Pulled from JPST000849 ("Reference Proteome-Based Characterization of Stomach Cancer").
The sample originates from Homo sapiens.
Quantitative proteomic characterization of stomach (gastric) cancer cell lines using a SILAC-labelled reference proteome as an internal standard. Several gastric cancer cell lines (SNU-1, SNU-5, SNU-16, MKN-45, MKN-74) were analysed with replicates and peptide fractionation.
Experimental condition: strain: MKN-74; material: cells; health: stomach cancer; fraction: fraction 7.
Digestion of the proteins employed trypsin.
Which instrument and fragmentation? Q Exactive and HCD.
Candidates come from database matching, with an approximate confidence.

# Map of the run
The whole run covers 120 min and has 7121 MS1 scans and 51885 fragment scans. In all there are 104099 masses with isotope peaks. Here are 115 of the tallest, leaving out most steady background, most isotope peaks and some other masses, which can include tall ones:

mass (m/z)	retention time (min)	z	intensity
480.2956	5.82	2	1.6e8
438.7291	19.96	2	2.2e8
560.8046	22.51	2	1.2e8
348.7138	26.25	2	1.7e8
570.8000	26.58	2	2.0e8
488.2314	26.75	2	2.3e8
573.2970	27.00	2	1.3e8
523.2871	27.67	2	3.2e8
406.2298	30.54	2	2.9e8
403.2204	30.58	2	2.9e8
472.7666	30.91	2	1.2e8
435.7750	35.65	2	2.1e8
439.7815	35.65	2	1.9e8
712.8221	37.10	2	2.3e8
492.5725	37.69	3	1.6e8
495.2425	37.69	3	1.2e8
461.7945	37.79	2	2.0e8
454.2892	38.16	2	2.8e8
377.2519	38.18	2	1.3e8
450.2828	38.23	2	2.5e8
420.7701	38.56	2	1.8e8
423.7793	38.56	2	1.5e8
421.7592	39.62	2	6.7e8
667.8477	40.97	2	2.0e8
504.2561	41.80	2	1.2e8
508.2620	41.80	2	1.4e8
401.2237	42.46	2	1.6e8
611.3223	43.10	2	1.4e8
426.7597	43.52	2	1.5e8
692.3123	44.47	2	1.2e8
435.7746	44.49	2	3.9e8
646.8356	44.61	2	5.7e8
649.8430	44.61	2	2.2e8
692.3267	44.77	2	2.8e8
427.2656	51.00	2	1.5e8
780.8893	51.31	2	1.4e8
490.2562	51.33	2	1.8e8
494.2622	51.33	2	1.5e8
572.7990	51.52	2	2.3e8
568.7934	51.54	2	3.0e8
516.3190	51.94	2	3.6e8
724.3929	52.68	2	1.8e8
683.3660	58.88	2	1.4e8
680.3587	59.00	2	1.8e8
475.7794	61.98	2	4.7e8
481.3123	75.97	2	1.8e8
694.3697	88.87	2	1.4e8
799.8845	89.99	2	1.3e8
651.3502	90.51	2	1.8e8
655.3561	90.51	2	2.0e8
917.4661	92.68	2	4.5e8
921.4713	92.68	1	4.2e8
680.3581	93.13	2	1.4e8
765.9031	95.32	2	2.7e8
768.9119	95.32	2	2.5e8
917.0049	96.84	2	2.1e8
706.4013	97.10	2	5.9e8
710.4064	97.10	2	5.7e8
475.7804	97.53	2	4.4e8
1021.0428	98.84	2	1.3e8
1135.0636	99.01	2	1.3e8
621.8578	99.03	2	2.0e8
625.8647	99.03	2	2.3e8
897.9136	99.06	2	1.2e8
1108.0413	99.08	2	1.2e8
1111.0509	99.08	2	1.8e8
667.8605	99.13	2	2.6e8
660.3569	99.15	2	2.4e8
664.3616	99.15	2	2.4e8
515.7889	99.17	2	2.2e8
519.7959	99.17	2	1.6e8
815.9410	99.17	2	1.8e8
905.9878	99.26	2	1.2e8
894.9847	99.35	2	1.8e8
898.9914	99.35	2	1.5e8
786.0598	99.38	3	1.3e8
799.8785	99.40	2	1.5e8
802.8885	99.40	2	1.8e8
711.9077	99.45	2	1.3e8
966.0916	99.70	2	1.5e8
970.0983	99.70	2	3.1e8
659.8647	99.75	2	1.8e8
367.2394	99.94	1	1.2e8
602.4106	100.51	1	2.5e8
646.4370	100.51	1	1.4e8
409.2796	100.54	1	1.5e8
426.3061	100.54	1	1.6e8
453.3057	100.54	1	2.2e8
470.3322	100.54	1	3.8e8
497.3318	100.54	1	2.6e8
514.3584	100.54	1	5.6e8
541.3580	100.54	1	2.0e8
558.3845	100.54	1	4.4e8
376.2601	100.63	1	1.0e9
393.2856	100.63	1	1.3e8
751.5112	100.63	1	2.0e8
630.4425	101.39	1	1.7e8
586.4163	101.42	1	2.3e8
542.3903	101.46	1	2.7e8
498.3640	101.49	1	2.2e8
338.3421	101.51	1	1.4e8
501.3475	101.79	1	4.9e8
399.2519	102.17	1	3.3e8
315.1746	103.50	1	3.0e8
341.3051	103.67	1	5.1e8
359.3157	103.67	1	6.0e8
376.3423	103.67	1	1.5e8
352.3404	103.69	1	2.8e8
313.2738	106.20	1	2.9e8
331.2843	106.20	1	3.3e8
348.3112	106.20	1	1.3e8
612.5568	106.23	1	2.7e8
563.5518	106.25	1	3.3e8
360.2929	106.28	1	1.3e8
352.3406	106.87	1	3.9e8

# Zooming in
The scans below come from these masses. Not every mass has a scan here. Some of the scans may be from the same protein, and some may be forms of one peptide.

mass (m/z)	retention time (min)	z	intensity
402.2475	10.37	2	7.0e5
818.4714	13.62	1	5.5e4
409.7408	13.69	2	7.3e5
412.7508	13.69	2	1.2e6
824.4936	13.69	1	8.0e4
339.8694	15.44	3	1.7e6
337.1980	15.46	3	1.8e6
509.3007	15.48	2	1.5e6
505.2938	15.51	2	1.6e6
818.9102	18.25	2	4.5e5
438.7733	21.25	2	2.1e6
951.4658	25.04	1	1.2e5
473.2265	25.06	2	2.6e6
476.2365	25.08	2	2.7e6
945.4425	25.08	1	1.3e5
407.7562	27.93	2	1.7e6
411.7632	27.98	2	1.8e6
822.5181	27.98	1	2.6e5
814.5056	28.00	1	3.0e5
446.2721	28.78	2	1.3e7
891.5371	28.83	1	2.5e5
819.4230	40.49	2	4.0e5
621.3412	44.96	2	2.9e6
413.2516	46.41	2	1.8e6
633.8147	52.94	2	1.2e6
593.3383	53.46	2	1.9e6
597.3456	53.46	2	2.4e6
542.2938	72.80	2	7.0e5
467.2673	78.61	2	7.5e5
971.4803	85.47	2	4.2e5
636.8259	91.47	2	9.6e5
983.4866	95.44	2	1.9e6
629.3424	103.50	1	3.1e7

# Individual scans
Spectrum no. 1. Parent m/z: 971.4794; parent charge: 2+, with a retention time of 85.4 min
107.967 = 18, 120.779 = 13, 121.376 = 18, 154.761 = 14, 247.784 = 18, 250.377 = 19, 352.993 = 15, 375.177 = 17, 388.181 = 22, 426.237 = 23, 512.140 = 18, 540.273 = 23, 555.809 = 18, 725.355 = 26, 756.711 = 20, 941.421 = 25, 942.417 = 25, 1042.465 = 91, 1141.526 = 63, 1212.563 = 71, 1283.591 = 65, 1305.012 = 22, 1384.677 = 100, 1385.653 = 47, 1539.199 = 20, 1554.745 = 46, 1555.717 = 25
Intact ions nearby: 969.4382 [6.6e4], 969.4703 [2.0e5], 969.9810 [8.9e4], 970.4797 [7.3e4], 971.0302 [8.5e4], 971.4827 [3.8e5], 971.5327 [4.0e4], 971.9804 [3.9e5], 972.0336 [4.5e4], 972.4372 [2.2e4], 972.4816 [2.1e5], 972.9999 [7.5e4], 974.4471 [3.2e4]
Peak annotations: 1384.677 -> y13 | 1042.465 -> y9 | 1212.563 -> y11 | 1283.591 -> y12 | 1141.526 -> y10 | 1554.745 -> y15 | 725.355 -> y6 | 942.417 -> y8+i | 941.421 -> y8 | 540.273 -> b7-18 | 388.181 -> b5
Suggested sequence: GSSGVGLTAAVTTDQETGER(+6)
Reliability: high
Could also be: none
From: DNA replication licensing factor MCM3 (MCM3, P25205)

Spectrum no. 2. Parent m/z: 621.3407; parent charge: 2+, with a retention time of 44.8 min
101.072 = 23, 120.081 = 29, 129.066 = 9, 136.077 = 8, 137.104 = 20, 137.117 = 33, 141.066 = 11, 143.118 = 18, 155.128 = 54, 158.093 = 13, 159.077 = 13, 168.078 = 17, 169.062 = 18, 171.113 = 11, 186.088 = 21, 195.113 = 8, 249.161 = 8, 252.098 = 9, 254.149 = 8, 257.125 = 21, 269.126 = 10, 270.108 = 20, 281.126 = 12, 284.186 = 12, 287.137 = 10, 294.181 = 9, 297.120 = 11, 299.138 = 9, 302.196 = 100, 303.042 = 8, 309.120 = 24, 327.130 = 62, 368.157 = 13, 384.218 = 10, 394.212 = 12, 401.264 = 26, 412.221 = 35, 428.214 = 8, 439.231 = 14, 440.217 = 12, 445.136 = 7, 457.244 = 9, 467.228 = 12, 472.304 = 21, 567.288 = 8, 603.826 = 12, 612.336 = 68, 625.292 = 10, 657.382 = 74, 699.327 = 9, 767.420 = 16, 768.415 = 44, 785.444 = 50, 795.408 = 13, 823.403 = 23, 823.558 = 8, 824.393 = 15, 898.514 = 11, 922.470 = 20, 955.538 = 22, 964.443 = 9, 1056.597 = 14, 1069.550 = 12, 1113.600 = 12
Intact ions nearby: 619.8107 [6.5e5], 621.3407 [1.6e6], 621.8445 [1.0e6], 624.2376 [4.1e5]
Peak annotations: 302.196 -> y2 | 657.382 -> y6 | 612.336 -> precursor-18^2 | 327.130 -> b4-17 | 155.128 -> y1 | 785.444 -> y7 | 768.415 -> y7-17 | 137.117 -> y1-18 | 120.081 -> imm(F) | 401.264 -> y3 | 823.403 -> b9-18 | 101.072 -> a1 | 955.538 -> y9 | 472.304 -> y4 | 186.088 -> b2 | 257.125 -> internal GQA | 922.470 -> b10-18 | 270.108 -> b3-17 | 143.118 -> internal GL-28 | 169.062 -> b2-17 | 168.078 -> b2-18 | 824.393 -> b9-17 | 439.231 -> b5-18 | 1056.597 -> y10 | 158.093 -> a2 | 159.077 -> internal GT | 284.186 -> y2-18 | 440.217 -> b5-17 | 1113.600 -> y11 | 1069.550 -> b11-18 | 171.113 -> internal GL | 141.066 -> internal GT-18 | 898.514 -> y8 | 625.292 -> b7-17 | 269.126 -> b3-18 | 287.137 -> b3 | 457.244 -> b5 | 567.288 -> b6-18
Suggested sequence: QGTGLQGQAVFK(+8)
Reliability: very high
Could also be: none
From: RNA polymerase-associated protein LEO1 (LEO1, Q8WVC0)

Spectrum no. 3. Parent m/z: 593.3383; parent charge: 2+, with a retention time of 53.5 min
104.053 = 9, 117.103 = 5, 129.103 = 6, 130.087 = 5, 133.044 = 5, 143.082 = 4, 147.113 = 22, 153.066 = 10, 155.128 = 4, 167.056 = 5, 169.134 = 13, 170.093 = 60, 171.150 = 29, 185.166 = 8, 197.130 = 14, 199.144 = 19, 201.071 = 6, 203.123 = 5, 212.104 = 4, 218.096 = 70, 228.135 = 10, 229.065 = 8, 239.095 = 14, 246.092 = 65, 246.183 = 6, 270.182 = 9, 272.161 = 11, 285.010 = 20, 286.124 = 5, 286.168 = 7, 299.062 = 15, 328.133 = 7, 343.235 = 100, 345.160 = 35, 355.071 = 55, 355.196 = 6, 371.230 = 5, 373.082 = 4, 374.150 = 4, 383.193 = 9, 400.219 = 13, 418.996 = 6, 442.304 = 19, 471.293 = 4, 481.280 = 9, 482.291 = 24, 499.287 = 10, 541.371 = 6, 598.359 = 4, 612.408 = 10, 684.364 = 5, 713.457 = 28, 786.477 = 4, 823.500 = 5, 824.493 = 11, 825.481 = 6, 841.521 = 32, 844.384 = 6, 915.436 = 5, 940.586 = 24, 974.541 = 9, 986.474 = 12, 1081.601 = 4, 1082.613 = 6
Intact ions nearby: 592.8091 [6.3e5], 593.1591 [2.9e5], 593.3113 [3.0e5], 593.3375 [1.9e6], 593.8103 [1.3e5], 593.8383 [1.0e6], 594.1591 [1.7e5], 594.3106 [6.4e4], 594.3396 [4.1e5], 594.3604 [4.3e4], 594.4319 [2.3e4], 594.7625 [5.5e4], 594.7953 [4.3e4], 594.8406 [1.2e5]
Peak annotations: 343.235 -> y3 | 218.096 -> a2 | 246.092 -> b2 | 345.160 -> b3 | 841.521 -> y8 | 171.150 -> internal VV-28 | 713.457 -> y7 | 940.586 -> y9 | 147.113 -> y1 | 442.304 -> y4 | 199.144 -> internal VV | 197.130 -> internal VP | 400.219 -> internal VQTA | 169.134 -> internal VP-28 | 272.161 -> internal TAV | 824.493 -> y8-17 | 228.135 -> internal VQ | 612.408 -> y6 | 270.182 -> internal AVV | 104.053 -> imm(M) | 229.065 -> b2-17 | 328.133 -> b3-17 | 541.371 -> y5 | 246.183 -> y2 | 129.103 -> y1-18 | 823.500 -> y8-18 | 371.230 -> internal TAVV | 130.087 -> y1-17
Suggested sequence: NMVQTAVVPVK
Reliability: very high
Could also be: none
From: Nuclear inhibitor of protein phosphatase 1 (PPP1R8, Q12972)

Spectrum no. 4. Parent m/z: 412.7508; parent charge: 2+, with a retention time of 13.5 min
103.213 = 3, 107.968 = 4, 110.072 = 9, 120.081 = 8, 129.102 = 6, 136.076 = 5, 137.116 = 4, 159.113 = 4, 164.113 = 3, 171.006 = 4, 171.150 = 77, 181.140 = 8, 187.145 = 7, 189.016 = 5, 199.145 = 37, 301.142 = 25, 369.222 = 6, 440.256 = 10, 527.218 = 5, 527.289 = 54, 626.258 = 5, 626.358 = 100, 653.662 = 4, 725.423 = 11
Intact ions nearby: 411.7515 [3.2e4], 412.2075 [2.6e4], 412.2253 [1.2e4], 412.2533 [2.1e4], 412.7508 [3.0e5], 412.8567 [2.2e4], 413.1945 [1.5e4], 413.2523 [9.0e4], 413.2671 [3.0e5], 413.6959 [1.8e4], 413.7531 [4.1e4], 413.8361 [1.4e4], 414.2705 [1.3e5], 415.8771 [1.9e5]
Peak annotations: 626.358 -> y6 | 171.150 -> a2 | 527.289 -> y5 | 199.145 -> b2 | 725.423 -> y7 | 440.256 -> y4 | 181.140 -> y1 | 369.222 -> y3 | 164.113 -> y1-17
Suggested sequence: VVVSASTR(+6)
Reliability: very high
Could also be: none
From: Large ribosomal subunit protein uL18m (MRPL18, Q9H0U6)

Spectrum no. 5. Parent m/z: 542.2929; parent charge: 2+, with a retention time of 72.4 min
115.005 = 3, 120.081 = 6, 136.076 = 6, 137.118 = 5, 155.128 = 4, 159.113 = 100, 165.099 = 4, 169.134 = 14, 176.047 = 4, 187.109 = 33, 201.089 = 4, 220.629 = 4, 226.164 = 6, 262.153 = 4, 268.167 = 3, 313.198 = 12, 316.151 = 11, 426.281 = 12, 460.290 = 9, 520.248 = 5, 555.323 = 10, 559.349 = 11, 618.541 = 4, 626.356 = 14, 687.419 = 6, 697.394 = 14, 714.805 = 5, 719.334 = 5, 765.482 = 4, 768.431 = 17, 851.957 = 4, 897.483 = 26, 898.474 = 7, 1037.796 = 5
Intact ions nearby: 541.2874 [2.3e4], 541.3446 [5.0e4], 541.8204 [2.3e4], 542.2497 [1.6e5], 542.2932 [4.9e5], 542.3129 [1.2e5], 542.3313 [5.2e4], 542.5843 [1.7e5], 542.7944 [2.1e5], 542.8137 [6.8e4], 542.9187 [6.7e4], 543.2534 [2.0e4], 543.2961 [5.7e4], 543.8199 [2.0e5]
Peak annotations: 159.113 -> a2 | 187.109 -> b2 | 897.483 -> y9 | 768.431 -> y8 | 626.356 -> y6 | 697.394 -> y7 | 313.198 -> y3 | 426.281 -> y4 | 316.151 -> b3 | 555.323 -> y5 | 226.164 -> y2 | 137.118 -> y1-18 | 155.128 -> y1 | 201.089 -> internal EA
Suggested sequence: SVEAAAELSAK(+8)
Reliability: very high
Could also be: none
From: Parathymosin (PTMS, P20962)

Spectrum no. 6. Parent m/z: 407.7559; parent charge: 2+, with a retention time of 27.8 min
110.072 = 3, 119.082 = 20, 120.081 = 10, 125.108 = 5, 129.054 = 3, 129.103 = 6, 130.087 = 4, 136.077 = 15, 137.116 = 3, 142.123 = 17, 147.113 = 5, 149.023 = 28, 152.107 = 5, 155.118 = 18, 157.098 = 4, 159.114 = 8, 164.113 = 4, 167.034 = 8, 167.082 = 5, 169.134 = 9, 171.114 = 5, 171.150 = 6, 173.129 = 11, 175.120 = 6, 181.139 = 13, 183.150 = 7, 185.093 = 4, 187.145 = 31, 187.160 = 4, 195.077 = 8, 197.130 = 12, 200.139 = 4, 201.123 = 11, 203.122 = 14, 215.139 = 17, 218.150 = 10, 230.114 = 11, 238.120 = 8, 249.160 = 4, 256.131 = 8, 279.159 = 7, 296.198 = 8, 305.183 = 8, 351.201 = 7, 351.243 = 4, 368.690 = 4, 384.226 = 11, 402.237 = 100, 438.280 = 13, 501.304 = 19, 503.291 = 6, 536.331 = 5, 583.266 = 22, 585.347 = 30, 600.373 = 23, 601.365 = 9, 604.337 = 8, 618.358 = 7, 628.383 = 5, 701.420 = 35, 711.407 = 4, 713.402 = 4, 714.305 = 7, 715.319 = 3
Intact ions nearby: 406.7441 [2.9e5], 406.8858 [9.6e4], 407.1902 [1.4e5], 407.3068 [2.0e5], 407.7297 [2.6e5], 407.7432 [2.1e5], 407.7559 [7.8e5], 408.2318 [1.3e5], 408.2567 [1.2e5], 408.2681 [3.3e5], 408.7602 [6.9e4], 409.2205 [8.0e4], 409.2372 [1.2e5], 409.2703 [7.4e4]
Peak annotations: 402.237 -> y4 | 701.420 -> y7 | 187.145 -> a2 | 600.373 -> y6 | 501.304 -> y5 | 215.139 -> b2 | 197.130 -> b2-18 | 201.123 -> y2-17 | 384.226 -> y4-18 | 218.150 -> y2 | 296.198 -> b3-18 | 256.131 -> internal PSA | 238.120 -> internal PSA-18 | 305.183 -> y3 | 129.103 -> y1-18 | 167.082 -> internal PS-18 | 147.113 -> y1 | 130.087 -> y1-17 | 185.093 -> internal PS | 200.139 -> y2-18 | 157.098 -> internal PS-28
Suggested sequence: ITVVPSAK
Reliability: very high
Could also be: none
From: GTP-binding protein 4 (GTPBP4, Q9BZE4)

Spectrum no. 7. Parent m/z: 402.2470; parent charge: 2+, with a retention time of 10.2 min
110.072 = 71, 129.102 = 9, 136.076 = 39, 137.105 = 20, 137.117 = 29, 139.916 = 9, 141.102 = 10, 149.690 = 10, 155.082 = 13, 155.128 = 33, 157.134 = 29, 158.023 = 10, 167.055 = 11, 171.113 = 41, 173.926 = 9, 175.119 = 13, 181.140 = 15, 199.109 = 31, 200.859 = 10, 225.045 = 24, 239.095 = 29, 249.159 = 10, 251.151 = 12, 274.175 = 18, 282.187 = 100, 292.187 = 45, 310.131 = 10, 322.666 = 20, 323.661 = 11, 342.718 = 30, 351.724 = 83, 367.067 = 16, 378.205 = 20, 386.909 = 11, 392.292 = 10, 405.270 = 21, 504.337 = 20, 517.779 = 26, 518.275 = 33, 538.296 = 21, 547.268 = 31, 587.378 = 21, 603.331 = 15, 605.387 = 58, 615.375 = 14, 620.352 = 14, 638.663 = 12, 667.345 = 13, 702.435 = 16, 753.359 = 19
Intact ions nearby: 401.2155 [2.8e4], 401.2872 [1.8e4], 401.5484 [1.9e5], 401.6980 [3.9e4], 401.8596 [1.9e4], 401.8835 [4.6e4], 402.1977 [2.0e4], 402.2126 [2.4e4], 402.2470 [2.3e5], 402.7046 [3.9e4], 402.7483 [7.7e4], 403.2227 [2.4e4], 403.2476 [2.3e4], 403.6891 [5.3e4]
Peak annotations: 351.724 -> y6^2 | 110.072 -> imm(H) | 605.387 -> y5 | 292.187 -> y2 | 171.113 -> a2 | 155.128 -> y1 | 199.109 -> b2 | 342.718 -> y6-18^2 | 137.117 -> y1-18 | 587.378 -> y5-18 | 405.270 -> y3 | 504.337 -> y4 | 274.175 -> y2-18 | 702.435 -> y6
Suggested sequence: TPTVIHK(+8)
Reliability: very high
Could also be: none
From: GTP-binding protein 4 (GTPBP4, Q9BZE4)

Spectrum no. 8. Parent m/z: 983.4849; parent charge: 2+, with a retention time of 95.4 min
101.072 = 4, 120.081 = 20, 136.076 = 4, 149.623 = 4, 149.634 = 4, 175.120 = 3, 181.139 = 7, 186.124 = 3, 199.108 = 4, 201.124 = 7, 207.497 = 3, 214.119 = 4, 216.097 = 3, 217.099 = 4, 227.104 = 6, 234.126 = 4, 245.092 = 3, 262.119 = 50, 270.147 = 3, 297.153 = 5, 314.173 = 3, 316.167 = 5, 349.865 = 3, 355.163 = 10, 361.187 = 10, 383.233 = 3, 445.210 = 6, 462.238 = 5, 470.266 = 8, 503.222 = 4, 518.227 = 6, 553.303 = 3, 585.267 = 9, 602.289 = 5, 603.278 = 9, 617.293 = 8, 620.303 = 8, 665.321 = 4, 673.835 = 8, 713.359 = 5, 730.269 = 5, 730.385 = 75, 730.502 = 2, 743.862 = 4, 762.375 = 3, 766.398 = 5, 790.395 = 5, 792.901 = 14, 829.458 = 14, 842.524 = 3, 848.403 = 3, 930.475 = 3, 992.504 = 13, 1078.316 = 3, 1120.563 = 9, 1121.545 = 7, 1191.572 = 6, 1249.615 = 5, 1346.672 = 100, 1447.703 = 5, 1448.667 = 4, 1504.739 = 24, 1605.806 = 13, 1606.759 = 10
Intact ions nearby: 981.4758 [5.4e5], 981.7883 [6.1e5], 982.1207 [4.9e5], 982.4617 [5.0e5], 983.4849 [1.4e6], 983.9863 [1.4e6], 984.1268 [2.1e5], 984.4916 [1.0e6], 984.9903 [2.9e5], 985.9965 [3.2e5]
Peak annotations: 1346.672 -> y11 | 730.385 -> y6 | 262.119 -> b2 | 1504.739 -> y13 | 120.081 -> imm(F) | 829.458 -> y7 | 992.504 -> y8 | 1605.806 -> y14 | 361.187 -> b3 | 355.163 -> internal PEQ | 603.278 -> b6-17 | 1120.563 -> y9 | 620.303 -> b6 | 673.835 -> y11^2 | 617.293 -> internal PEQYV | 470.266 -> y4 | 201.124 -> internal VT | 181.139 -> y1 | 227.104 -> internal PE | 445.210 -> b4-17 | 518.227 -> internal PEQY | 1447.703 -> y12 | 602.289 -> b6-18 | 713.359 -> y6-17 | 1249.615 -> y10 | 462.238 -> b4 | 743.862 -> y13-18^2 | 199.108 -> internal TP | 665.321 -> y11-17^2 | 214.119 -> internal NV | 136.076 -> imm(Y) | 101.072 -> imm(Q) | 234.126 -> a2 | 383.233 -> y3 | 186.124 -> internal NV-28 | 245.092 -> b2-17
Suggested sequence: FNVTGTPEQYVPYSTTR(+6)
Reliability: very high
Could also be: none
From: NADH dehydrogenase [ubiquinone] 1 alpha subcomplex subunit 12 (NDUFA12, Q9UI09)

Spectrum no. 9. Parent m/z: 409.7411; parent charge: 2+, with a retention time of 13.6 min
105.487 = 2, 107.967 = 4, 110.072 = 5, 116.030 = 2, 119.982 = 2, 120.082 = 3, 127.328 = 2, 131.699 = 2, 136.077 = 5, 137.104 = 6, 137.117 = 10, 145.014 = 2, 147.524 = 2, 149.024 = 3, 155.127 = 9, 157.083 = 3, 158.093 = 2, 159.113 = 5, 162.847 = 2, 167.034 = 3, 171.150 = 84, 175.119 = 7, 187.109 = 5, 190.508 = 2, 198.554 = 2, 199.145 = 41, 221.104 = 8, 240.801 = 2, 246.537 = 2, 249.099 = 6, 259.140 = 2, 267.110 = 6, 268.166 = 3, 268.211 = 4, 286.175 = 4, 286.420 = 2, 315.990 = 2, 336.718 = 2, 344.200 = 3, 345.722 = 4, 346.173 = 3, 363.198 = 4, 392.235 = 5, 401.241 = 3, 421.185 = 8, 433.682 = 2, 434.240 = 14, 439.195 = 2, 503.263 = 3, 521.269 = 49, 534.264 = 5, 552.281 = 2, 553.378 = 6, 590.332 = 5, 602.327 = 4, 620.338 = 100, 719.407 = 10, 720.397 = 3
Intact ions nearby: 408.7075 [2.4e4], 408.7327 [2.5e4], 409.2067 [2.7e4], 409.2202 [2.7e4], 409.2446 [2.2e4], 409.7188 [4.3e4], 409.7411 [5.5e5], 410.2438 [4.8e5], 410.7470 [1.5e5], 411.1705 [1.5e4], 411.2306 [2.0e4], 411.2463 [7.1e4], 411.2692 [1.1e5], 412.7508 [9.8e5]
Relative to scan 4, this peptide measures about 6.02 Da lighter. The peaks in common include scan 4's b2. Moved by the same mass: that scan's y1 to 175.119, y3 to 363.198, y4 to 434.240, y5 to 521.269, y6 to 620.338.
Peak annotations: 620.338 -> y6 | 171.150 -> a2 | 521.269 -> y5 | 199.145 -> b2 | 434.240 -> y4 | 719.407 -> y7 | 175.119 -> y1 | 187.109 -> internal VS | 159.113 -> internal VS-28 | 363.198 -> y3 | 286.175 -> internal VVS | 602.327 -> y6-18 | 503.263 -> y5-18 | 268.166 -> internal VVS-18 | 346.173 -> y3-17 | 259.140 -> y2-17 | 158.093 -> y1-17
Suggested sequence: VVVSASTR
Reliability: very high
Could also be: none
From: Large ribosomal subunit protein uL18m (MRPL18, Q9H0U6)

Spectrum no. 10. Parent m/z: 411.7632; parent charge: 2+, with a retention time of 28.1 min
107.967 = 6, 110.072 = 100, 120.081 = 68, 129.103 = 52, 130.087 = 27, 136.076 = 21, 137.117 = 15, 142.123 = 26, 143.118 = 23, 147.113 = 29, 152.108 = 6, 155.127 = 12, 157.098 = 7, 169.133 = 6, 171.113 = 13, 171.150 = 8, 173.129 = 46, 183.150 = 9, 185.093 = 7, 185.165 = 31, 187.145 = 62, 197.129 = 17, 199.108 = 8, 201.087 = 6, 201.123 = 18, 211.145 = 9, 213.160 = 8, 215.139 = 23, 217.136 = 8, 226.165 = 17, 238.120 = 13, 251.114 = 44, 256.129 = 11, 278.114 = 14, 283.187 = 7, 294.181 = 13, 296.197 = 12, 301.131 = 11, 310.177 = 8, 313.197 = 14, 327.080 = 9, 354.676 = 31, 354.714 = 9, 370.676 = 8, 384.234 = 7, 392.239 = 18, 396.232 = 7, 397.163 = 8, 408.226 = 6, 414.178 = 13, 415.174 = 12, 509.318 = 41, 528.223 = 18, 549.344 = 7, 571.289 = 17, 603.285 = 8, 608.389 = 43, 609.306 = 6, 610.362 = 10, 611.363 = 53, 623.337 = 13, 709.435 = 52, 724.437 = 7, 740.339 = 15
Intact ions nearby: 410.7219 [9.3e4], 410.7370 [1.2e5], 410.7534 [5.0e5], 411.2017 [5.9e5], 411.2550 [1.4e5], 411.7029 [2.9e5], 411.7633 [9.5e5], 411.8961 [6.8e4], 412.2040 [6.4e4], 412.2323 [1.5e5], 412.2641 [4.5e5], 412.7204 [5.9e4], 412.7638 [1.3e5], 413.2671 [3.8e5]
Relative to scan 6, the neutral mass is about 8.01 Da heavier. Recurring here: that scan's b2. Moved by the same mass: that scan's y1 to 155.127, y2 to 226.165, y3 to 313.197, y5 to 509.318, y6 to 608.389.
Peak annotations: 187.145 -> a2 | 709.435 -> y7 | 608.389 -> y6 | 509.318 -> y5 | 215.139 -> b2 | 392.239 -> y4-18 | 197.129 -> b2-18 | 226.165 -> y2 | 137.117 -> y1-18 | 313.197 -> y3 | 238.120 -> internal PSA-18 | 296.197 -> b3-18 | 155.127 -> y1 | 256.129 -> internal PSA
Suggested sequence: ITVVPSAK(+8)
Reliability: very high
Could also be: none
From: GTP-binding protein 4 (GTPBP4, Q9BZE4)

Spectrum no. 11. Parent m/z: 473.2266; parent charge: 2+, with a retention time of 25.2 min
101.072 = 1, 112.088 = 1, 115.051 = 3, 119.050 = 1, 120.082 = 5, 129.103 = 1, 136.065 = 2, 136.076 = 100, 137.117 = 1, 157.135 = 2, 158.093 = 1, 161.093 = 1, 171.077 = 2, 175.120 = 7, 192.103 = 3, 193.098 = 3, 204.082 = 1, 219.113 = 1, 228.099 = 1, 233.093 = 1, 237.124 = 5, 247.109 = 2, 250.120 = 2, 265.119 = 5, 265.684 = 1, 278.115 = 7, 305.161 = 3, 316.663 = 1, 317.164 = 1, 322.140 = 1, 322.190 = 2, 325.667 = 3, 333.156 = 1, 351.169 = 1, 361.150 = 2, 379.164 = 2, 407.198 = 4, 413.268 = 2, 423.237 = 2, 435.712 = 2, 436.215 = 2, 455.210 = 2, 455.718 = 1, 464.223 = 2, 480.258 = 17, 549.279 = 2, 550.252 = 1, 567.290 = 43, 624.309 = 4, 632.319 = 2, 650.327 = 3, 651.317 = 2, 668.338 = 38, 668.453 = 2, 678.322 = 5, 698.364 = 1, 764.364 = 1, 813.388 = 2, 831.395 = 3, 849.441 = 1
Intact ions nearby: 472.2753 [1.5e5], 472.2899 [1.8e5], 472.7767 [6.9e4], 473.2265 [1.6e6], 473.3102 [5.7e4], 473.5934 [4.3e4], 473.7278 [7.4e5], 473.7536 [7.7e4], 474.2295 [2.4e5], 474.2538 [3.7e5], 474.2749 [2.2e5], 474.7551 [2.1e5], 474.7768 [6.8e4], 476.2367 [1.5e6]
Peak annotations: 136.076 -> imm(Y) | 567.290 -> y5 | 668.338 -> y6 | 480.258 -> y4 | 175.120 -> y1 | 278.115 -> b3 | 265.119 -> internal YT | 237.124 -> internal YT-28 | 120.082 -> imm(F) | 407.198 -> y7-18^2 | 650.327 -> y6-18 | 831.395 -> y7 | 305.161 -> y2-17 | 115.051 -> b2 | 325.667 -> y6-18^2 | 379.164 -> b4 | 247.109 -> internal YT-18 | 436.215 -> y8-18^2+i | 549.279 -> y5-18 | 435.712 -> y8-18^2 | 464.223 -> precursor-18^2 | 250.120 -> a3 | 322.190 -> y2 | 361.150 -> b4-18 | 651.317 -> y6-17 | 423.237 -> y3 | 813.388 -> y7-18 | 322.140 -> internal GYT | 112.088 -> imm(R-17) | 158.093 -> y1-17 | 351.169 -> a4
Suggested sequence: GGYTSGTFR
Reliability: very high
Could also be: none
From: DNA replication licensing factor MCM3 (MCM3, P25205)

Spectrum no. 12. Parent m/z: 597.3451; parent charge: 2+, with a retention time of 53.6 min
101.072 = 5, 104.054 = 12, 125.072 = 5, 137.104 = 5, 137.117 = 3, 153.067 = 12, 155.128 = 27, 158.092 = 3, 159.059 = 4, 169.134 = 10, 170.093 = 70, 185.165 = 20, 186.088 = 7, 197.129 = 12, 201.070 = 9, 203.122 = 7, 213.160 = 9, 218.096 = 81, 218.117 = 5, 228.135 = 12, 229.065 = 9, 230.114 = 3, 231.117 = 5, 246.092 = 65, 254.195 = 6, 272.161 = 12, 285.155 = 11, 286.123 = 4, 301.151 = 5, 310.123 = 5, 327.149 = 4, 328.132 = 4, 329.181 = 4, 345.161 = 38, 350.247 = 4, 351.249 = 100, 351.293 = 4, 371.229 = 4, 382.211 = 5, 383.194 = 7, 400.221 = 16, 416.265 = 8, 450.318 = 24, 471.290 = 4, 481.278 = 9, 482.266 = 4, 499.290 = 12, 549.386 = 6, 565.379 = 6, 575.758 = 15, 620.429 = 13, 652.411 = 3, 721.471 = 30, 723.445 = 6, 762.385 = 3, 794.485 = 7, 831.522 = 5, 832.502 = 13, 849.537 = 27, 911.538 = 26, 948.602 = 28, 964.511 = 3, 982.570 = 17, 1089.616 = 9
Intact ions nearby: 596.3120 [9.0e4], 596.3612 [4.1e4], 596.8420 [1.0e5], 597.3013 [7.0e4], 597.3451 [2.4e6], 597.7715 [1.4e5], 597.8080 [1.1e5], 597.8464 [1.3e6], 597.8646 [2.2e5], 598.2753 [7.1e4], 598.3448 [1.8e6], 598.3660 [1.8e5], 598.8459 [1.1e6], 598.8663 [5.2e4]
Against scan 3, the neutral mass is about 8.01 Da heavier. Recurring here: scan 3's b2 and b3. Moved by the same mass: that scan's y1 to 155.128, y2 to 254.195, y3 to 351.249, y4 to 450.318, y5 to 549.386.
Peak annotations: 351.249 -> y3 | 218.096 -> a2 | 246.092 -> b2 | 345.161 -> b3 | 721.471 -> y7 | 948.602 -> y9 | 849.537 -> y8 | 155.128 -> y1 | 450.318 -> y4 | 400.221 -> internal VQTA | 620.429 -> y6 | 832.502 -> y8-17 | 272.161 -> internal TAV | 228.135 -> internal VQ | 197.129 -> internal VP | 104.054 -> imm(M) | 169.134 -> internal VP-28 | 229.065 -> b2-17 | 416.265 -> y8-18^2 | 203.122 -> internal MV-28 | 254.195 -> y2 | 549.386 -> y5 | 231.117 -> internal MV | 101.072 -> imm(Q) | 301.151 -> internal QTA | 831.522 -> y8-18 | 328.132 -> b3-17 | 371.229 -> internal TAVV | 329.181 -> internal VQT | 327.149 -> b3-18 | 137.117 -> y1-18 | 230.114 -> internal QT
Suggested sequence: NMVQTAVVPVK(+8)
Reliability: very high
Could also be: none
From: Nuclear inhibitor of protein phosphatase 1 (PPP1R8, Q12972)

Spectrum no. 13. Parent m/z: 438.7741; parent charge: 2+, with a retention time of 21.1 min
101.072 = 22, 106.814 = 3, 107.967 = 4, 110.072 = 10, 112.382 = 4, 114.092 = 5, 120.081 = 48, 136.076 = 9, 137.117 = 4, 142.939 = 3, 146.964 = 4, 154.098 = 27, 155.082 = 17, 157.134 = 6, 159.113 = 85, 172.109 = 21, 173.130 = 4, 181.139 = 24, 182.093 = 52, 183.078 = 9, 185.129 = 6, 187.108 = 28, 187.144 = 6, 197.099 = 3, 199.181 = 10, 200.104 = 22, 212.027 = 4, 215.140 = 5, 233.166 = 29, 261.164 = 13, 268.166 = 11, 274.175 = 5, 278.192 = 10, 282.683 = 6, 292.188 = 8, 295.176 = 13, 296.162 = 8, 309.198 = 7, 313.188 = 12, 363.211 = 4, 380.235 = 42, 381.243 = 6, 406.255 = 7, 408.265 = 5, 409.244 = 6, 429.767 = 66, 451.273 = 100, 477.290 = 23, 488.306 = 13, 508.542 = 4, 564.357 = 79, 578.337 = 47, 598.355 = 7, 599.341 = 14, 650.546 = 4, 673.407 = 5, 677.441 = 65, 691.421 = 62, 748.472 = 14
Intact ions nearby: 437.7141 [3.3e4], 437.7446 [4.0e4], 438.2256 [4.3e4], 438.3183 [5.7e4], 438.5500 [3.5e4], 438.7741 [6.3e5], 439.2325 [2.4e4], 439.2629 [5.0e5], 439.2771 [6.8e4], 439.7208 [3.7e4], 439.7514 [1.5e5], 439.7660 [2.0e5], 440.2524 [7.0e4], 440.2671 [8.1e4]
Peak annotations: 451.273 -> y4 | 564.357 -> y5 | 429.767 -> precursor-18^2 | 677.441 -> y6 | 182.093 -> b2-18 | 380.235 -> y3 | 181.139 -> y1 | 101.072 -> a1 | 200.104 -> b2 | 172.109 -> a2 | 748.472 -> y7 | 295.176 -> b3-18 | 313.188 -> b3 | 183.078 -> b2-17 | 296.162 -> b3-17 | 309.198 -> y2 | 185.129 -> internal AI | 157.134 -> internal AI-28 | 282.683 -> y5^2 | 409.244 -> b4-17 | 408.265 -> b4-18 | 363.211 -> y3-17
Suggested sequence: QAILAAQR(+6)
Reliability: very high
Could also be: none
From: Endothelial differentiation-related factor 1 (EDF1, O60869)

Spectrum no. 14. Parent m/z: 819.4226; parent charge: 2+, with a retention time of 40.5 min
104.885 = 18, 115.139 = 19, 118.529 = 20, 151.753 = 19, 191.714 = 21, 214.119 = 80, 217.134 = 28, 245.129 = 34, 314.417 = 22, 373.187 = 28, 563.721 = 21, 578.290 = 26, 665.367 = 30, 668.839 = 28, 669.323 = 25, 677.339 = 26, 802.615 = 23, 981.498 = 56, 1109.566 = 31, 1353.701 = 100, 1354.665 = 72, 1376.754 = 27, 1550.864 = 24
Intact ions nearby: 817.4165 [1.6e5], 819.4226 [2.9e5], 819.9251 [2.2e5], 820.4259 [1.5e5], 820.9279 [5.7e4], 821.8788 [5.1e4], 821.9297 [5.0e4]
Peak annotations: 1353.701 -> y13 | 214.119 -> b3 | 981.498 -> y10 | 245.129 -> internal PF | 1109.566 -> y11 | 665.367 -> y7 | 668.839 -> y13-17^2 | 217.134 -> internal PF-28 | 373.187 -> internal PFQ | 677.339 -> y13^2
Suggested sequence: AAAAPFQTSQASASAPR(+6)
Reliability: high
Could also be: none
From: E1A-binding protein p400 (EP400, Q96L91)

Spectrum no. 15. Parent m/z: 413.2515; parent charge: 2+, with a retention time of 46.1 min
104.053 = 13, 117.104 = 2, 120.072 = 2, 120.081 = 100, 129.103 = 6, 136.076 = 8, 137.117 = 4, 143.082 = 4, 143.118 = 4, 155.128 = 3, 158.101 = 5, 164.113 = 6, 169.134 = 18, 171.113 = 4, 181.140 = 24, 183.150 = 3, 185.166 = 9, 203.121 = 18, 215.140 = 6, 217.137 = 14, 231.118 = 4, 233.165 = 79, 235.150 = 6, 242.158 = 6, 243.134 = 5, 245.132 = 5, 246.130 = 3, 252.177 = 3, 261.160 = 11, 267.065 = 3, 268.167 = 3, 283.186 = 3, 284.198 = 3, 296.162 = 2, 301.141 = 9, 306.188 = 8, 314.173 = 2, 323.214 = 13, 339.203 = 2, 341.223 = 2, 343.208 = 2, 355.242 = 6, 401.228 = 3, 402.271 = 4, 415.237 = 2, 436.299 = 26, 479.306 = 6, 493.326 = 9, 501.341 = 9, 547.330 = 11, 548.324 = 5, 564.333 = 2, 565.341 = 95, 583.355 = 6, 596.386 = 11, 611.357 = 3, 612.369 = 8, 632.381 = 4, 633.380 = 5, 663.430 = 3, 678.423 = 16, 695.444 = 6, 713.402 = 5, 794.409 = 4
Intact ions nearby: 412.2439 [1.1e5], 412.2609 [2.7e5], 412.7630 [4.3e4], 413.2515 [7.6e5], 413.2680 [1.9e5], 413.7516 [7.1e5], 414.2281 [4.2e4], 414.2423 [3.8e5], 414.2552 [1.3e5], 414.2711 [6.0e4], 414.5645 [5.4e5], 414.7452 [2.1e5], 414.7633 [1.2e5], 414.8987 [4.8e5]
Peak annotations: 120.081 -> imm(F) | 565.341 -> y5 | 233.165 -> a2 | 436.299 -> y4 | 181.140 -> y1 | 678.423 -> y6 | 323.214 -> y3 | 261.160 -> b2 | 547.330 -> y5-18 | 306.188 -> y3-17 | 235.150 -> y2-17 | 215.140 -> internal IE-28 | 164.113 -> y1-17 | 243.134 -> internal IE | 143.082 -> internal AA | 252.177 -> y2 | 314.173 -> internal EIA | 296.162 -> internal EIA-18
Suggested sequence: FIEIAAR(+6)
Reliability: very high
Could also be: none
From: Heterogeneous nuclear ribonucleoprotein U (HNRNPU, Q00839)

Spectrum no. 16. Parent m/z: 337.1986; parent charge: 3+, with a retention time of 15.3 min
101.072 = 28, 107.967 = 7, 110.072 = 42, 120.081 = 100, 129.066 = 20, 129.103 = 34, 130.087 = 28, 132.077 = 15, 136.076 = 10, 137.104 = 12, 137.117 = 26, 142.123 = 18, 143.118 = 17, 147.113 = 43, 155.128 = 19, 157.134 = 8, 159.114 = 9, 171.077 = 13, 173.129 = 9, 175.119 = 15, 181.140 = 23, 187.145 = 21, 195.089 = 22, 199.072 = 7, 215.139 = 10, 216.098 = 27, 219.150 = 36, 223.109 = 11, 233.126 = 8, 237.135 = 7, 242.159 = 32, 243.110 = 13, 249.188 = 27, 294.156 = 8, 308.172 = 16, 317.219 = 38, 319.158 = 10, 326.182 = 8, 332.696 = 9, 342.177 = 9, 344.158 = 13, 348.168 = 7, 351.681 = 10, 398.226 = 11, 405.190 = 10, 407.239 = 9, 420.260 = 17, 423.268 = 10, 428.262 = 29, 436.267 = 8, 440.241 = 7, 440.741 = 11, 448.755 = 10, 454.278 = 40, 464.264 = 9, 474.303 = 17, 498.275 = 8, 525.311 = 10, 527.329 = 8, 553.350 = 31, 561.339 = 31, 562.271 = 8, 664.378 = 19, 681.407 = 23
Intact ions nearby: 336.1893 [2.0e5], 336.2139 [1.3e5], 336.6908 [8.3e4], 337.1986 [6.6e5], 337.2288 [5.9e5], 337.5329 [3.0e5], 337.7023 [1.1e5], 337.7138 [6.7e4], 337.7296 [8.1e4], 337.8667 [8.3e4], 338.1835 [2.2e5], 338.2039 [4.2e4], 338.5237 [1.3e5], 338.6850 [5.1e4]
Peak annotations: 147.113 -> y1 | 110.072 -> imm(H) | 454.278 -> y4 | 317.219 -> y3 | 129.103 -> y1-18 | 553.350 -> y5 | 130.087 -> y1-17 | 101.072 -> imm(Q) | 681.407 -> y6 | 187.145 -> a2 | 664.378 -> y6-17 | 308.172 -> internal HGL | 344.158 -> internal TNQ | 398.226 -> y7^2 | 448.755 -> y8^2 | 215.139 -> b2 | 159.114 -> y3^2 | 342.177 -> internal NQV | 332.696 -> y6-17^2 | 407.239 -> internal VHGL | 294.156 -> internal VHG | 436.267 -> y4-18 | 440.241 -> y8-17^2
Suggested sequence: ITNQVHGLK
Reliability: very high
Could also be: none
From: 26S proteasome non-ATPase regulatory subunit 7 (PSMD7, P51665)

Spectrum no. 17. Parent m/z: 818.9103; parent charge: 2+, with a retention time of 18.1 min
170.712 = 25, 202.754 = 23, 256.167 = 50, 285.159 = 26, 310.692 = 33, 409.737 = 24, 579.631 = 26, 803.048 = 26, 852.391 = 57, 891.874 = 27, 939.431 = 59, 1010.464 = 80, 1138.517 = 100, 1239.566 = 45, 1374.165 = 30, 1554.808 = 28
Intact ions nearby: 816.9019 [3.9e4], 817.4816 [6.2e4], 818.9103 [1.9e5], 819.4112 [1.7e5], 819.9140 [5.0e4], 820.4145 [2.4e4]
Peak annotations: 1138.517 -> y16 | 1010.464 -> y14 | 939.431 -> y13 | 852.391 -> y12 | 256.167 -> b3 | 1239.566 -> y17
Suggested sequence: AALAATGAASGGGGGGGGAGSR(+6)
Reliability: high
Could also be: none
From: Coiled-coil domain-containing protein 85C (CCDC85C, A6NKD9)

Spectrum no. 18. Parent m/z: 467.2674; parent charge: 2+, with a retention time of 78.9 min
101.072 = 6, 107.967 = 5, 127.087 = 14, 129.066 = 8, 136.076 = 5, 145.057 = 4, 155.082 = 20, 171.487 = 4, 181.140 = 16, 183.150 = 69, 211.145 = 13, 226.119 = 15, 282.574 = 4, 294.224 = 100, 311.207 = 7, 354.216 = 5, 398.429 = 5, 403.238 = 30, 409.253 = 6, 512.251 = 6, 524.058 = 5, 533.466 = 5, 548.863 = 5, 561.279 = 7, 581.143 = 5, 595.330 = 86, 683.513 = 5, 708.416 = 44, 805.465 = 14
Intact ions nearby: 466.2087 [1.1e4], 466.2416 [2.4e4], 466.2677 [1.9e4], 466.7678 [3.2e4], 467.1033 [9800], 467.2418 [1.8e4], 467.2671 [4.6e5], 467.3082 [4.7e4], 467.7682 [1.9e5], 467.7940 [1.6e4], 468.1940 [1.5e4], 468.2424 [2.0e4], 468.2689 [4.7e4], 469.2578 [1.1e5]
Peak annotations: 294.224 -> y2 | 595.330 -> y4 | 183.150 -> internal PI-28 | 708.416 -> y5 | 403.238 -> y6^2 | 155.082 -> internal GP | 181.140 -> y1 | 226.119 -> b3 | 805.465 -> y6 | 127.087 -> internal GP-28 | 211.145 -> internal PI | 129.066 -> b2 | 409.253 -> y3 | 512.251 -> internal PIWD | 101.072 -> a2
Suggested sequence: AGPIWDLR(+6)
Reliability: very high
Could also be: none
From: Heterogeneous nuclear ribonucleoprotein Q (SYNCRIP, O60506) (or a close relative)

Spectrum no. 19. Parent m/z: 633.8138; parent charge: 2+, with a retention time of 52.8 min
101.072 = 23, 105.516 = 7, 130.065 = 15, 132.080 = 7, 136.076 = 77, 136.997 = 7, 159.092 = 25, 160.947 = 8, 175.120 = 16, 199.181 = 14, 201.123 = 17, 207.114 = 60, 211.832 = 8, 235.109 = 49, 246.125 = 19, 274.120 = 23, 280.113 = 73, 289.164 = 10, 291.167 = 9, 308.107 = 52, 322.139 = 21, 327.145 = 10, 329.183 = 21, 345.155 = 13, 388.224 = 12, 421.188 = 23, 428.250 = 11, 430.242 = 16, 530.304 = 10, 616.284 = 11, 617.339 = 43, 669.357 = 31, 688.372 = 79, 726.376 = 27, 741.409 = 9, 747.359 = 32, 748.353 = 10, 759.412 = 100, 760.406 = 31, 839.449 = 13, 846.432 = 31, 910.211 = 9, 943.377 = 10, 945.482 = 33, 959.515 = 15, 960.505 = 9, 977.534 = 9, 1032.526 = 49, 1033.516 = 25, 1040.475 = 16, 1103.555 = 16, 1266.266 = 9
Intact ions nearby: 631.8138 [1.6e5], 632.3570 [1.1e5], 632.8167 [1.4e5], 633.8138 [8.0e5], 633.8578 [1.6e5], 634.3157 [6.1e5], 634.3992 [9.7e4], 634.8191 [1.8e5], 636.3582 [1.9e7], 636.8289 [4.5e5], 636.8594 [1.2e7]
Peak annotations: 759.412 -> y7 | 688.372 -> y6 | 136.076 -> imm(Y) | 207.114 -> a2 | 235.109 -> b2 | 1032.526 -> y9 | 617.339 -> y5 | 945.482 -> y8 | 159.092 -> imm(W) | 101.072 -> imm(Q) | 274.120 -> internal SW | 329.183 -> internal SQI | 322.139 -> b3 | 246.125 -> internal SW-28 | 175.120 -> y1 | 1103.555 -> y10 | 345.155 -> internal ASW | 289.164 -> y2 | 530.304 -> y4 | 327.145 -> internal ASW-18 | 741.409 -> y7-18
Suggested sequence: YASWAASQINR
Reliability: very high
Could also be: none
From: ER membrane protein complex subunit 2 (EMC2, Q15006)

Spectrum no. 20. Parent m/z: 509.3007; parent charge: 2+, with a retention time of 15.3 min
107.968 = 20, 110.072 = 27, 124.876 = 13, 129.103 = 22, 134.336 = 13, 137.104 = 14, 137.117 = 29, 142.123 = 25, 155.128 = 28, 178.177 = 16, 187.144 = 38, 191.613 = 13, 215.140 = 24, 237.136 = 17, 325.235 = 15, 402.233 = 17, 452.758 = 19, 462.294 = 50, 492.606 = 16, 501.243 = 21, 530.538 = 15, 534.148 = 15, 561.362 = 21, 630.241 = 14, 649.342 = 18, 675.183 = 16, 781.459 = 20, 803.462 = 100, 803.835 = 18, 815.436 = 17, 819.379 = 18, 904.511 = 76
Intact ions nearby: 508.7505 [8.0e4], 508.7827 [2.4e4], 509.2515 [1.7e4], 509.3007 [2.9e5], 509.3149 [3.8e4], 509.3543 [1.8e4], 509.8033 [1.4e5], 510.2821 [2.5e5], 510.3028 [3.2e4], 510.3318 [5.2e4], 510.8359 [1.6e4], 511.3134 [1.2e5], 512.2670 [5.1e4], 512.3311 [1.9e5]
Against scan 16, this peptide measures about 8.01 Da heavier. Recurring here: scan 16's b2. Shifted by that mass, divided by the ion's charge: scan 16's y1 to 155.128, y3 to 325.235, y4 to 462.294, y5 to 561.362, y7^2 to 402.233.
Peak annotations: 803.462 -> y7 | 904.511 -> y8 | 462.294 -> y4 | 187.144 -> a2 | 137.117 -> y1-18 | 155.128 -> y1 | 110.072 -> imm(H) | 215.140 -> b2 | 561.362 -> y5 | 452.758 -> y8^2 | 402.233 -> y7^2 | 237.136 -> internal VH | 325.235 -> y3
Suggested sequence: ITNQVHGLK(+8)
Reliability: very high
Could also be: none
From: 26S proteasome non-ATPase regulatory subunit 7 (PSMD7, P51665)

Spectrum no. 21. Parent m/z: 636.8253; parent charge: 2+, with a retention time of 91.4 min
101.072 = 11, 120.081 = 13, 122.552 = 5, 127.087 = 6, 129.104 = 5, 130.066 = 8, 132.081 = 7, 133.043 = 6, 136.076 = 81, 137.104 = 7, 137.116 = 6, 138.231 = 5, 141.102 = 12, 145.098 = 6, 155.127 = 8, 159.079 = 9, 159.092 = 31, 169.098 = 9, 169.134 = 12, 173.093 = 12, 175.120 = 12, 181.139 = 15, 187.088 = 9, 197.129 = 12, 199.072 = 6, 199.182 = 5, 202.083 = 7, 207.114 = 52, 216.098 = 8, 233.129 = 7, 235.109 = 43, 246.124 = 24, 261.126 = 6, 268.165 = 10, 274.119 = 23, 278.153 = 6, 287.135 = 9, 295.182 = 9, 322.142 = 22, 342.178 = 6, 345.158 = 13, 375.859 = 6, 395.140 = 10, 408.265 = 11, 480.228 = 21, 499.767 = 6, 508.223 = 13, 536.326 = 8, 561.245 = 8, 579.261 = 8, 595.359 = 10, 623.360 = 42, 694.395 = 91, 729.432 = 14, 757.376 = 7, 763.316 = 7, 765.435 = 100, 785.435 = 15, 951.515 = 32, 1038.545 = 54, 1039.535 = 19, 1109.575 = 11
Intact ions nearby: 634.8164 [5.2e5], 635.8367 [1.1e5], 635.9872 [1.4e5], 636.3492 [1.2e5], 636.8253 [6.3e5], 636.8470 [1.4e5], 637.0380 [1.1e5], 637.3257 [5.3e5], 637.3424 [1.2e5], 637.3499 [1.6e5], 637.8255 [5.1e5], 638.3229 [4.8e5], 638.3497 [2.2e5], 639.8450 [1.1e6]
Relative to scan 19, this peptide measures about 6.02 Da heavier. The peaks in common include that scan's b2 and b3. Shifted by that mass: scan 19's y1 to 181.139, y2 to 295.182, y4 to 536.326, y5 to 623.360, y6 to 694.395.
Peak annotations: 765.435 -> y7 | 694.395 -> y6 | 136.076 -> imm(Y) | 1038.545 -> y9 | 207.114 -> a2 | 235.109 -> b2 | 623.360 -> y5 | 951.515 -> y8 | 159.092 -> imm(W) | 246.124 -> internal SW-28 | 274.119 -> internal SW | 322.142 -> b3 | 480.228 -> a4 | 181.139 -> y1 | 345.158 -> internal ASW | 508.223 -> b4 | 1109.575 -> y10 | 101.072 -> imm(Q) | 408.265 -> y3 | 159.079 -> internal AS | 295.182 -> y2 | 287.135 -> internal ASQ | 536.326 -> y4 | 561.245 -> b5-18 | 216.098 -> internal SQ | 579.261 -> b5 | 278.153 -> y2-17
Suggested sequence: YASWAASQINR(+6)
Reliability: very high
Could also be: none
From: ER membrane protein complex subunit 2 (EMC2, Q15006)

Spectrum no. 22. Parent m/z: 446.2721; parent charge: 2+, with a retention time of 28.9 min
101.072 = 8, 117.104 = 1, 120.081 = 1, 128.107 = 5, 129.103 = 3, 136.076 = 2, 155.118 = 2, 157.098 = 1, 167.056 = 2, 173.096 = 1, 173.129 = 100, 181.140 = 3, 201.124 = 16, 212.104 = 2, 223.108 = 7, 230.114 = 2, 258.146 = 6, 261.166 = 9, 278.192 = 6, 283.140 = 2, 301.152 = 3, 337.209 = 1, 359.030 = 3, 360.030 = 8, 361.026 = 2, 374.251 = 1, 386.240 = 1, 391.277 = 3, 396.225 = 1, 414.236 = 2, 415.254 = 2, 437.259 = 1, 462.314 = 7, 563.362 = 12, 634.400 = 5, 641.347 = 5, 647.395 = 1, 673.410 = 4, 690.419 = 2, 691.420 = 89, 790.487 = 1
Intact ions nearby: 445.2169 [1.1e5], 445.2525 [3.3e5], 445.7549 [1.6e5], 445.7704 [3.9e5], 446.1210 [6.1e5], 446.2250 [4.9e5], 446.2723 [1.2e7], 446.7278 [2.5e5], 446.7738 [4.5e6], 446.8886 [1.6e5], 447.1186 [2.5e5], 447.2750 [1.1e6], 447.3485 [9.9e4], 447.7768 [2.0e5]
Peak annotations: 173.129 -> a2 | 691.420 -> y7 | 201.124 -> b2 | 563.362 -> y5 | 261.166 -> y2-17 | 462.314 -> y4 | 258.146 -> b3 | 278.192 -> y2 | 634.400 -> y6 | 673.410 -> y7-18 | 129.103 -> internal VG-28 | 301.152 -> internal GATA | 391.277 -> y3 | 181.140 -> y1 | 212.104 -> internal GAT-18 | 230.114 -> internal GAT | 337.209 -> y7-18^2 | 157.098 -> internal VG | 790.487 -> y8 | 374.251 -> y3-17
Suggested sequence: TVGATALPR(+6)
Reliability: very high
Could also be: none
From: T-complex protein 1 subunit theta (CCT8, P50990)

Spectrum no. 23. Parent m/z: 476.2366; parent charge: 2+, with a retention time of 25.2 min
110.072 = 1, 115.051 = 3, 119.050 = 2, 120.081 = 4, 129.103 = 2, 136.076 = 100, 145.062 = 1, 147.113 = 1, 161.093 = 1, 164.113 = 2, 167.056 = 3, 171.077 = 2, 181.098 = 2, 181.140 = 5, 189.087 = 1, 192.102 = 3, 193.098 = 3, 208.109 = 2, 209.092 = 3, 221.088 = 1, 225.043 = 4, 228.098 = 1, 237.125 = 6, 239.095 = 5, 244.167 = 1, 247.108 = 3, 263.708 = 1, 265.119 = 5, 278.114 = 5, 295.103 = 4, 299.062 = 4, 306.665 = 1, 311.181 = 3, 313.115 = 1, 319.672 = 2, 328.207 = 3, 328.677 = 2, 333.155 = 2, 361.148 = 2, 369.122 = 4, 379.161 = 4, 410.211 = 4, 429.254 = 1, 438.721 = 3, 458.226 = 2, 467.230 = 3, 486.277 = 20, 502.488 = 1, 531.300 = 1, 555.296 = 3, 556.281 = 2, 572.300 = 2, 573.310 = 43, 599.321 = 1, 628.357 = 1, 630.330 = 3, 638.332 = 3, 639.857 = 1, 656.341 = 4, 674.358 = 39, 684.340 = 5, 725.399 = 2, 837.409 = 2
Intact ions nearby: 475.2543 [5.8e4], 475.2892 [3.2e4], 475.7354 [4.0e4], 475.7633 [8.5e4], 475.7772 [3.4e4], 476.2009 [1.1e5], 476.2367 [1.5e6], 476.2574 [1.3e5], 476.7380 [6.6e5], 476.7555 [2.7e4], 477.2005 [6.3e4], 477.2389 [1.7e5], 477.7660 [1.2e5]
Relative to scan 11, this peptide measures about 6.02 Da heavier. The peaks in common include that scan's b2, b3 and b4. Shifted by that mass: scan 11's y1 to 181.140, y2 to 328.207, y3 to 429.254, y4 to 486.277, y5 to 573.310.
Peak annotations: 136.076 -> imm(Y) | 573.310 -> y5 | 674.358 -> y6 | 486.277 -> y4 | 237.125 -> internal YT-28 | 278.114 -> b3 | 265.119 -> internal YT | 181.140 -> y1 | 410.211 -> y7-18^2 | 120.081 -> imm(F) | 379.161 -> b4 | 656.341 -> y6-18 | 467.230 -> precursor-18^2 | 555.296 -> y5-18 | 311.181 -> y2-17 | 115.051 -> b2 | 328.207 -> y2 | 438.721 -> y8-18^2 | 247.108 -> internal YT-18 | 171.077 -> internal TS-18 | 556.281 -> y5-17 | 164.113 -> y1-17 | 328.677 -> y6-18^2 | 361.148 -> b4-18 | 189.087 -> internal TS | 161.093 -> internal TS-28 | 429.254 -> y3 | 145.062 -> internal SG
Suggested sequence: GGYTSGTFR(+6)
Reliability: very high
Could also be: none
From: DNA replication licensing factor MCM3 (MCM3, P25205)

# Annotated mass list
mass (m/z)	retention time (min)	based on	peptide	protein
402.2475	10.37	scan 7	TPTVIHK(+8)	GTPBP4
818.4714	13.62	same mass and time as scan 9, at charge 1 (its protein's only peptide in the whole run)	VVVSASTR	MRPL18 (rests on one peptide)
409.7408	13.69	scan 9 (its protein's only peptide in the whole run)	VVVSASTR	MRPL18 (rests on one peptide)
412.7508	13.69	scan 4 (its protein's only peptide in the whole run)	VVVSASTR(+6)	MRPL18 (rests on one peptide)
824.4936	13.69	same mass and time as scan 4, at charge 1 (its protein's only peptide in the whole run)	VVVSASTR(+6)	MRPL18 (rests on one peptide)
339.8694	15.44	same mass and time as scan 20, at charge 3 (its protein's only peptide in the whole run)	ITNQVHGLK(+8)	PSMD7 (rests on one peptide)
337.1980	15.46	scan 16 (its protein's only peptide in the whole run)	ITNQVHGLK	PSMD7 (rests on one peptide)
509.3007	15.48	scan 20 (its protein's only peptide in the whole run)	ITNQVHGLK(+8)	PSMD7 (rests on one peptide)
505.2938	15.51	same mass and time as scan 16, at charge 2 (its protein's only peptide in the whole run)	ITNQVHGLK	PSMD7 (rests on one peptide)
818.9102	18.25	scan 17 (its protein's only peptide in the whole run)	AALAATGAASGGGGGGGGAGSR(+6)	CCDC85C (rests on one peptide)
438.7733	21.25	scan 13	QAILAAQR(+6)	EDF1
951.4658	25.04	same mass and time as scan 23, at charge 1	GGYTSGTFR(+6)	MCM3
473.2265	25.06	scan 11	GGYTSGTFR	MCM3
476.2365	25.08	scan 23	GGYTSGTFR(+6)	MCM3
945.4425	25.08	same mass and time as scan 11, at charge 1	GGYTSGTFR	MCM3
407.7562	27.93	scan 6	ITVVPSAK	GTPBP4
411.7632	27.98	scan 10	ITVVPSAK(+8)	GTPBP4
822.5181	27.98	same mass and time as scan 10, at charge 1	ITVVPSAK(+8)	GTPBP4
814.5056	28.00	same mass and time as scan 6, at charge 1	ITVVPSAK	GTPBP4
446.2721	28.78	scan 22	TVGATALPR(+6)	CCT8
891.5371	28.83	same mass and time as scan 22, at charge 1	TVGATALPR(+6)	CCT8
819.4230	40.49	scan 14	AAAAPFQTSQASASAPR(+6)	EP400
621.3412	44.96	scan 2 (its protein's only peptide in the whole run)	QGTGLQGQAVFK(+8)	LEO1 (rests on one peptide)
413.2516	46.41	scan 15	FIEIAAR(+6)	HNRNPU
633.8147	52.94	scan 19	YASWAASQINR	EMC2
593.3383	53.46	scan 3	NMVQTAVVPVK	PPP1R8
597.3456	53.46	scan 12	NMVQTAVVPVK(+8)	PPP1R8
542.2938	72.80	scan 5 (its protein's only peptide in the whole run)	SVEAAAELSAK(+8)	PTMS (rests on one peptide)
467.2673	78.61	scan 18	AGPIWDLR(+6)	SYNCRIP (or a close relative)
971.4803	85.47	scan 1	GSSGVGLTAAVTTDQETGER(+6)	MCM3
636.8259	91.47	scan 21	YASWAASQINR(+6)	EMC2
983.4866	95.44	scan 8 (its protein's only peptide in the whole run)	FNVTGTPEQYVPYSTTR(+6)	NDUFA12 (rests on one peptide)
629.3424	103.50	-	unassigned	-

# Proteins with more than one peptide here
- Scans 1, 11 and 23: 2 peptides of DNA replication licensing factor MCM3 (MCM3, P25205). These scans cover residues 249-257 and 372-391 of its 808 residues.
- Scans 6, 7 and 10: 2 peptides of GTP-binding protein 4 (GTPBP4, Q9BZE4). These scans cover residues 9-16 and 30-36 of its 634 residues.